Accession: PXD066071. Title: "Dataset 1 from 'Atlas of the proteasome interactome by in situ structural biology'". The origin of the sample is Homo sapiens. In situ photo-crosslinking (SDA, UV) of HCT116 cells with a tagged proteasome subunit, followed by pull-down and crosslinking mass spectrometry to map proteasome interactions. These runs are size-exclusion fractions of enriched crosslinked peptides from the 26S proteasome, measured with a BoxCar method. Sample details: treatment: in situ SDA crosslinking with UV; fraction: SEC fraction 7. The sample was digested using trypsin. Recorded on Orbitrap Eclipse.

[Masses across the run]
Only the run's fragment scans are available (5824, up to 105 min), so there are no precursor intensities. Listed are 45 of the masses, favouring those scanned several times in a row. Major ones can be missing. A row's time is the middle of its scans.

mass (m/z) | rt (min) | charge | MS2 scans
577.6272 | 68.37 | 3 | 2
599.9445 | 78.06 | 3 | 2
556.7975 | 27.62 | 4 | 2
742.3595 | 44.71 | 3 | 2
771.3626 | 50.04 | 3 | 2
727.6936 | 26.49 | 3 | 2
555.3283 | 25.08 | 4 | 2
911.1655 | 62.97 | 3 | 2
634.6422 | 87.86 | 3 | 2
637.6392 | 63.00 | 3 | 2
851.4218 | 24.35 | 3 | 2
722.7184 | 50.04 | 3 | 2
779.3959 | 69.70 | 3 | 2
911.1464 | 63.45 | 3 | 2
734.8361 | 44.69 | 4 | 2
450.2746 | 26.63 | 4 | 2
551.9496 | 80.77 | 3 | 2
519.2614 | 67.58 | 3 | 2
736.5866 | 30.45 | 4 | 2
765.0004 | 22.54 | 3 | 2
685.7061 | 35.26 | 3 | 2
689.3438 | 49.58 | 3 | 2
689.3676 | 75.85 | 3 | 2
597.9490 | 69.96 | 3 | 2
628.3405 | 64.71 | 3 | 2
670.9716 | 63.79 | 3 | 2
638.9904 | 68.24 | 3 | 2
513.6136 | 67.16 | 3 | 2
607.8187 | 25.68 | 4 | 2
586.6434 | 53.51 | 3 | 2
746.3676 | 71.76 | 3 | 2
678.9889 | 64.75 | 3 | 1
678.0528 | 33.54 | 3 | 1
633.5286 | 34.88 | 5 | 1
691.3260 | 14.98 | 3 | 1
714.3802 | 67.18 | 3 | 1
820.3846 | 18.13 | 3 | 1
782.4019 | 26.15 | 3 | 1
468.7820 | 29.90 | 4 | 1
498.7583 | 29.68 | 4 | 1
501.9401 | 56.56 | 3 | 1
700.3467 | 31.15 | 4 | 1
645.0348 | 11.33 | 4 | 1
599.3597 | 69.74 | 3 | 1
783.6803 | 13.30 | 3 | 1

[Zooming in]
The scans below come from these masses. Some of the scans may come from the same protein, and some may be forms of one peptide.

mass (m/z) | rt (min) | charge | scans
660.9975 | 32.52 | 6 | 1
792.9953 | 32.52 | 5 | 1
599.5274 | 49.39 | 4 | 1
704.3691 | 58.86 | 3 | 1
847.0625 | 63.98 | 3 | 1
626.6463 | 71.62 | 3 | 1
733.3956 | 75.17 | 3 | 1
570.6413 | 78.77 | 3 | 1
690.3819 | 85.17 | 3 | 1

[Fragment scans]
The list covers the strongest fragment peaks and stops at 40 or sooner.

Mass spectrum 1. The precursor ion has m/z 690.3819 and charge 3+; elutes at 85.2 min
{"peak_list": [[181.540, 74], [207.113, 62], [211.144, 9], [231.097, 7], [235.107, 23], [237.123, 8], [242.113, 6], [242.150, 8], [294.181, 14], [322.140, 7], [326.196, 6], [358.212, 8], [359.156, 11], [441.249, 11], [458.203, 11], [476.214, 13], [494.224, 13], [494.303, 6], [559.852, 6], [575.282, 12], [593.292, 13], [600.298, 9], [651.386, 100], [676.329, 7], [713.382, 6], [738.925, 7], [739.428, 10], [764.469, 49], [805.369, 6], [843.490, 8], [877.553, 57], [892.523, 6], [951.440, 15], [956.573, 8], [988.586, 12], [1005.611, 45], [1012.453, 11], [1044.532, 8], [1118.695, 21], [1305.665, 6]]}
Peaks accounted for:
y(2) +FK 294.181
y(3) +F 441.249
y(5) +PL 651.386
y(5)²⁺ 326.196
y(6) +L 764.469
y(7) +L 877.553
y(8) +Q 1005.611
y(9) +L 1118.695
y(9)²⁺ 559.852
y(12)²⁺ +TEQ 738.925
b(2) +SF 235.107
b(3) +S 322.140
b(5) +TA 494.224
b(6) +V 593.292
b(9) +TEQ 951.440
b(12) +LQL 1305.665
y(8)-NH3 988.586
b(5)-H2O 476.214
b(6)-H2O 575.282
b(7)-H2O 676.329
b(8)-H2O 805.369
a(2) 207.113
internal LP 211.144
internal TE 231.097
internal QL 242.150
internal PLF 358.212
internal TEQ 359.156
y(12)²⁺ iso1 739.428
Proposed sequence: SFSTAVTEQLQLLPLFFK
Confidence in the match: 99%
From: Proteasome activator complex subunit 4 (PSME4, Q14997)

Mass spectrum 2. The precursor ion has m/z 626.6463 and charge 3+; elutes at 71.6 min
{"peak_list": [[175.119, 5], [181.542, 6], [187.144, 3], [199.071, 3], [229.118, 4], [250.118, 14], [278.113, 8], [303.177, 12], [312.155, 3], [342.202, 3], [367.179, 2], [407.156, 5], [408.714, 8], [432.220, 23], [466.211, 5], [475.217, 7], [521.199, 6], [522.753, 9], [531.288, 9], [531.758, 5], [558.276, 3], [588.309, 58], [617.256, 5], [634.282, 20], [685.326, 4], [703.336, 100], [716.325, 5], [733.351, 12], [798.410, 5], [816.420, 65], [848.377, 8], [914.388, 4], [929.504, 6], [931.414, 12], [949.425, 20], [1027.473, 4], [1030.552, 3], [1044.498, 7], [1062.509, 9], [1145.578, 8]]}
Peaks accounted for:
y(1) +R 175.119
y(2) +Q 303.177
y(3) +E 432.220
y(4) +V 531.288
y(5) +G 588.309
y(6) +D 703.336
y(7) +L 816.420
y(7)²⁺ 408.714
y(8) +L 929.504
y(9) +T 1030.552
y(10) +D 1145.578
b(2) +NY 278.113
b(3) +E 407.156
b(4) +N 521.199
b(5) +L 634.282
b(6) +V 733.351
b(7) +D 848.377
b(8) +T 949.425
b(9) +L 1062.509
y(6)-H2O 685.326
y(7)-H2O 798.410
b(5)-NH3 617.256
b(6)-NH3 716.325
b(8)-H2O 931.414
b(9)-H2O 1044.498
a(2) 250.118
internal LD 229.118
internal LLD 342.202
Proposed sequence: NYENLVDTLLDGVEQR
Confidence in the match: 99%
From: Proteasome activator complex subunit 4 (PSME4, Q14997)

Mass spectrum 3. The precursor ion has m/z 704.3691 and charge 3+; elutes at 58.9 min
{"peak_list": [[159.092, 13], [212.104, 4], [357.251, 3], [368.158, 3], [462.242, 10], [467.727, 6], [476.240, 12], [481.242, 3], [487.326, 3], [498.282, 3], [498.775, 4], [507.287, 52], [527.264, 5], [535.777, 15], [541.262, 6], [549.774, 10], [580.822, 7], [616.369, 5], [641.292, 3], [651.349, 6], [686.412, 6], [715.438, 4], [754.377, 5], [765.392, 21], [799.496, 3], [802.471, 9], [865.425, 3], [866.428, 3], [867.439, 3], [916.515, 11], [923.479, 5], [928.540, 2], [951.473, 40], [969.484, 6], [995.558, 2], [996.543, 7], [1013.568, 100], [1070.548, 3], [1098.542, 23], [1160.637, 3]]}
Peaks accounted for:
y(4) 487.326
y(5) +E 616.369
y(6) +V 715.438
y(7) +S 802.471
y(8) +N 916.515
y(9) +P 1013.568
y(9)²⁺ 507.287
y(10) +F 1160.637
y(10)²⁺ 580.822
b(3) +TEH 368.158
b(4) +L 481.242
b(6) +GL 651.349
b(7) +N 765.392
b(8) +W 951.473
b(8)²⁺ 476.240
b(9) +F 1098.542
b(9)²⁺ 549.774
y(9)-H2O 995.558
y(9)-NH3 996.543
y(9)-H2O²⁺ 498.282
y(9)-NH3²⁺ 498.775
b(8)-NH3²⁺ 467.727
b(9)-NH3²⁺ 541.262
a(8) 923.479
a(9) 1070.548
internal PN 212.104
internal PNSVEN 641.292
imm(W) 159.092
Proposed sequence: TEHLGLNWFPNSVENILK
Confidence in the match: 99%
From: Proteasome activator complex subunit 4 (PSME4, Q14997)

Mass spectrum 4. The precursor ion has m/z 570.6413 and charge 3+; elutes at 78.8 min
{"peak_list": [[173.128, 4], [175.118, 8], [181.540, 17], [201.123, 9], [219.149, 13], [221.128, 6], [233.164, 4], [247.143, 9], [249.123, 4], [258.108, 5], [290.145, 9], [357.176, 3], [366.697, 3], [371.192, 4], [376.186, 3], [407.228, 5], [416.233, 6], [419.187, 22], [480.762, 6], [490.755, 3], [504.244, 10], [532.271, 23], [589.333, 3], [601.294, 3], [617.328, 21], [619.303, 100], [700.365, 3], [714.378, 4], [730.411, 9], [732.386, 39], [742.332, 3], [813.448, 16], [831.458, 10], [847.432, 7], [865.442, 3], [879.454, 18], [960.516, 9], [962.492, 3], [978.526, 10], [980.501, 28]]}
Peaks accounted for:
y(1) +R 175.118
y(2) +D 290.145
y(3) +E 419.187
y(4) +L 532.271
y(5) +S 619.303
y(6) +L 732.386
y(6)²⁺ 366.697
y(7) +F 879.454
y(8) +T 980.501
y(8)²⁺ 490.755
b(2) +FV 247.143
b(3) +E 376.186
b(4) +Q 504.244
b(5) +L 617.328
b(6) +I 730.411
b(7) +T 831.458
b(8) +F 978.526
y(5)-H2O 601.294
y(6)-H2O 714.378
y(8)-H2O 962.492
b(7)-H2O 813.448
b(8)-H2O 960.516
a(2) 219.149
a(5) 589.333
internal LS-CO 173.128
internal LS 201.123
internal TF-CO 221.128
internal TF 249.123
internal EQ 258.108
internal VEQ 357.176
internal EQL 371.192
Proposed sequence: FVEQLITFLSLEDR
Confidence in the match: 99%
From: Proteasome activator complex subunit 4 (PSME4, Q14997)

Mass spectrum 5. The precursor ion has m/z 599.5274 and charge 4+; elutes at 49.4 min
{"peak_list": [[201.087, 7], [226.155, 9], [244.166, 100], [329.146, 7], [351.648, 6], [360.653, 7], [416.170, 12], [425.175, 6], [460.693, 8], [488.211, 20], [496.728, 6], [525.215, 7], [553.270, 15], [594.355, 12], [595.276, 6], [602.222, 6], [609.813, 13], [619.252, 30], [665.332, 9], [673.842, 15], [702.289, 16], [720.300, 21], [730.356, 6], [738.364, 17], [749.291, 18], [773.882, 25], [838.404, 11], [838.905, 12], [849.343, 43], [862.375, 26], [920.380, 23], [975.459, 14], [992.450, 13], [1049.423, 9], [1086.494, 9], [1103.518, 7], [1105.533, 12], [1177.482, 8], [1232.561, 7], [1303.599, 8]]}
Peaks accounted for:
y(2) +PK 244.166
y(6) 730.356
y(8) +FD 992.450
y(8)²⁺ 496.728
y(9) +I 1105.533
y(9)²⁺ 553.270
y(10)²⁺ +I 609.813
y(11)²⁺ +Q 673.842
y(12)²⁺ +E 738.364
y(13)²⁺ +A 773.882
y(14)²⁺ +E 838.404
b(4) 488.211
b(5) +M 619.252
b(6) +T 720.300
b(6)²⁺ 360.653
b(7) +E 849.343
b(7)²⁺ 425.175
b(8) +A 920.380
b(8)²⁺ 460.693
b(9) +E 1049.423
b(9)²⁺ 525.215
b(10) +Q 1177.482
y(2)-H2O 226.155
y(11)-NH3²⁺ 665.332
b(5)-NH3 602.222
b(6)-H2O 702.289
b(6)-H2O²⁺ 351.648
b(7)-H2O²⁺ 416.170
prec-NH3⁴⁺ 595.276
internal EA 201.087
internal AEQ 329.146
y(14)²⁺ iso1 838.905
Proposed sequence: SREDMTEAEQIIFDHFSDPK
Confidence in the match: 99%
From: Proteasome activator complex subunit 4 (PSME4, Q14997)

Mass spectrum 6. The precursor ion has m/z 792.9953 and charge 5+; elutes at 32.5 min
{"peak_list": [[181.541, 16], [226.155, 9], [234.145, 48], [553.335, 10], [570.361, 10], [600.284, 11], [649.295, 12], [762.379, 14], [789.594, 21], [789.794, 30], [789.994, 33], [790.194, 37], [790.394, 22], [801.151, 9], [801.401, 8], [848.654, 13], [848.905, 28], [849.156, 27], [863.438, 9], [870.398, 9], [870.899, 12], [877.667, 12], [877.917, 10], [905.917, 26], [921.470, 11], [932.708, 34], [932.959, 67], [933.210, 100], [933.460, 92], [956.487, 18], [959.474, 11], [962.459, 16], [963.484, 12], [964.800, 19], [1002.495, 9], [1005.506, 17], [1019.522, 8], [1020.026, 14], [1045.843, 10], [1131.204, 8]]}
Peaks accounted for:
y(2) +SK 234.145
y(5) +HYD 649.295
y(6) +L 762.379
y(9)²⁺ +NHW 600.284
y(14)²⁺ 870.398
y(15)²⁺ +A 905.917
y(16)²⁺ +I 962.459
y(22)³⁺ 863.438
y(25)³⁺ +SGC[Carbamidomethyl] 964.800
y(26)³⁺ +I 1002.495
y(29)³⁺ +PC[Carbamidomethyl]E 1131.204
b(5) 570.361
b(8) +PC[Carbamidomethyl]E 956.487
b(18)²⁺ 1019.522
b(25)³⁺ 921.470
b(5)-NH3 553.335
prec-NH3⁵⁺ 789.594
prec-NH3⁵⁺ iso1 789.794
prec-NH3⁵⁺ iso2 789.994
prec-NH3⁵⁺ iso3 790.194
y(14)²⁺ iso1 870.899
b(18)²⁺ iso1 1020.026
Proposed sequence: KLTINPC[Carbamidomethyl]EISGC[Carbamidomethyl]PKPTQIIAGDRPDNHWLHYDSK
Confidence in the match: 90%
From: Proteasome activator complex subunit 4 (PSME4, Q14997)

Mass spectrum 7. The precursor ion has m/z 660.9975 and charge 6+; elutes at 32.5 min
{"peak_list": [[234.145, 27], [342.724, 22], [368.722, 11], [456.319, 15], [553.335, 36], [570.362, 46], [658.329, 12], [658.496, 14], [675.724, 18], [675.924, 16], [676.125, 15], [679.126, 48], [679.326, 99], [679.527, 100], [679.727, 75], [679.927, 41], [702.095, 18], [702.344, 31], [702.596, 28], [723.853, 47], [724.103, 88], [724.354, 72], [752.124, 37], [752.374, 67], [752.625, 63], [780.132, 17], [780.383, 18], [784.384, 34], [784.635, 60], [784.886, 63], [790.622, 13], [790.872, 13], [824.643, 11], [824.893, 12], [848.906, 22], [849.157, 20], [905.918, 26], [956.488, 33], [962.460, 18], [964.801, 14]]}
Same neutral mass as scan 6, at another charge and at about the same time. Shared peaks include scan 6's b(5), b(8), y(2), y(15)²⁺, y(16)²⁺ and y(25)³⁺.
Peaks accounted for:
y(2) +SK 234.145
y(15)²⁺ 905.918
y(16)²⁺ +I 962.460
y(25)³⁺ 964.801
b(4) 456.319
b(5) +N 570.362
b(8) +PC[Carbamidomethyl]E 956.488
b(5)-NH3 553.335
Proposed sequence: KLTINPC[Carbamidomethyl]EISGC[Carbamidomethyl]PKPTQIIAGDRPDNHWLHYDSK
Confidence in the match: 60%
Next best: none of these, 40%
From: Proteasome activator complex subunit 4 (PSME4, Q14997), if the peptide is right

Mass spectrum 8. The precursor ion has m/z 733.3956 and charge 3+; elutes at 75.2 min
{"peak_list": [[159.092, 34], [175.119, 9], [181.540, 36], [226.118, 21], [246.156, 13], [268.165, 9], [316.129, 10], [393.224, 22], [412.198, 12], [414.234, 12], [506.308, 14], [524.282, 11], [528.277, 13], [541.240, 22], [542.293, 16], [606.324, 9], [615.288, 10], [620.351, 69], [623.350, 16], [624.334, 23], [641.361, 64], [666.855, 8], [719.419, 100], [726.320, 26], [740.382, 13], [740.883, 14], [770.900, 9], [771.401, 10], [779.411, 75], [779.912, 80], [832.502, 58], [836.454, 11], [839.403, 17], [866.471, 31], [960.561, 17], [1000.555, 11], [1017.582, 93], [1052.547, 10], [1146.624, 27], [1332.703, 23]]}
Peaks accounted for:
y(1) +R 175.119
y(2) +A 246.156
y(3) +F 393.224
y(4) +L 506.308
y(5) +N 620.351
y(6) +V 719.419
y(7) +L 832.502
y(8) +Q 960.561
y(9) +G 1017.582
y(10) +E 1146.624
y(11) +W 1332.703
y(11)²⁺ 666.855
y(13)²⁺ +PQ 779.411
b(4) 414.234
b(5) +N 528.277
b(6) +L 641.361
b(8) +PQ 866.471
b(9) +W 1052.547
y(9)-NH3 1000.555
y(13)-NH3²⁺ 770.900
b(3)-H2O 268.165
b(6)-H2O 623.350
b(6)-NH3 624.334
internal PQ 226.118
internal WE 316.129
internal PQW 412.198
internal PQWE 541.240
internal PQWEGQ 726.320
imm(W) 159.092
y(13)-NH3²⁺ iso1 771.401
y(13)²⁺ iso1 779.912
Proposed sequence: VSVQNLPQWEGQLVNLFAR
Confidence in the match: 99%
From: Proteasome activator complex subunit 4 (PSME4, Q14997)

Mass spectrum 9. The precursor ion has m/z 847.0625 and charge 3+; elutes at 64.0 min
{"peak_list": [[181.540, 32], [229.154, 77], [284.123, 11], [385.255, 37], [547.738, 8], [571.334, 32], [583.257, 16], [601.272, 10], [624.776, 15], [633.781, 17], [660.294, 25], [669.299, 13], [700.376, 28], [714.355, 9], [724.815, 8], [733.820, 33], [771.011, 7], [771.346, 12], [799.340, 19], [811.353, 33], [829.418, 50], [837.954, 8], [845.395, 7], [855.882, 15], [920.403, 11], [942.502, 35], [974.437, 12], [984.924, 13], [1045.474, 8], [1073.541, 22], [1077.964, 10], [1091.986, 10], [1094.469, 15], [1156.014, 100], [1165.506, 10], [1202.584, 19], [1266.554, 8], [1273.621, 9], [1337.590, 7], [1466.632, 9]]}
Peaks accounted for:
y(2) +PL 229.154
y(3) +R 385.255
y(4) +W 571.334
y(5) +E 700.376
y(6) +E 829.418
y(7) +L 942.502
y(8) +M 1073.541
y(9) +E 1202.584
y(10) +A 1273.621
b(6) 811.353
b(9) +PAD 1094.469
b(9)²⁺ 547.738
b(10) +A 1165.506
b(10)²⁺ 583.257
b(11) +T 1266.554
b(11)²⁺ 633.781
b(12) +A 1337.590
b(12)²⁺ 669.299
b(13) +E 1466.632
b(13)²⁺ 733.820
b(14)²⁺ +M 799.340
b(15)²⁺ +L 855.882
b(16)²⁺ +E 920.403
b(17)²⁺ +E 984.924
b(18)²⁺ +W 1077.964
b(19)²⁺ +R 1156.014
y(12)-H2O²⁺ 714.355
b(11)-H2O²⁺ 624.776
b(12)-H2O²⁺ 660.294
b(13)-H2O²⁺ 724.815
internal PAD 284.123
internal EEWR 601.272
Proposed sequence: SC[Carbamidomethyl]RPYFPADATAEMLEEWRPL
Confidence in the match: 99%
From: Proteasome activator complex subunit 4 (PSME4, Q14997)

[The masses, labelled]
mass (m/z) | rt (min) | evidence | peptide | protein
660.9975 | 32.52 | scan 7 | KLTINPC[Carbamidomethyl]EISGC[Carbamidomethyl]PKPTQIIAGDRPDNHWLHYDSK (uncertain) | PSME4, if the peptide is right
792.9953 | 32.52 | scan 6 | KLTINPC[Carbamidomethyl]EISGC[Carbamidomethyl]PKPTQIIAGDRPDNHWLHYDSK | PSME4
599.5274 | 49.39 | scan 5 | SREDMTEAEQIIFDHFSDPK | PSME4
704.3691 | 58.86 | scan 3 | TEHLGLNWFPNSVENILK | PSME4
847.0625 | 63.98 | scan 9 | SC[Carbamidomethyl]RPYFPADATAEMLEEWRPL | PSME4
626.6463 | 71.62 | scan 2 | NYENLVDTLLDGVEQR | PSME4
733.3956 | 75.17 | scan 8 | VSVQNLPQWEGQLVNLFAR | PSME4
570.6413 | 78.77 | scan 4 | FVEQLITFLSLEDR | PSME4
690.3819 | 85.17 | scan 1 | SFSTAVTEQLQLLPLFFK | PSME4

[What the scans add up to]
- Scans 1, 2, 3, 4, 5, 6, 8 and 9: 8 peptides of Proteasome activator complex subunit 4 (PSME4, Q14997). These scans cover residues 157-174, 179-199, 243-261, 1142-1157, 1221-1254, 1298-1331 and 1588-1605 of its 1843 residues. Scan 7 may belong here too.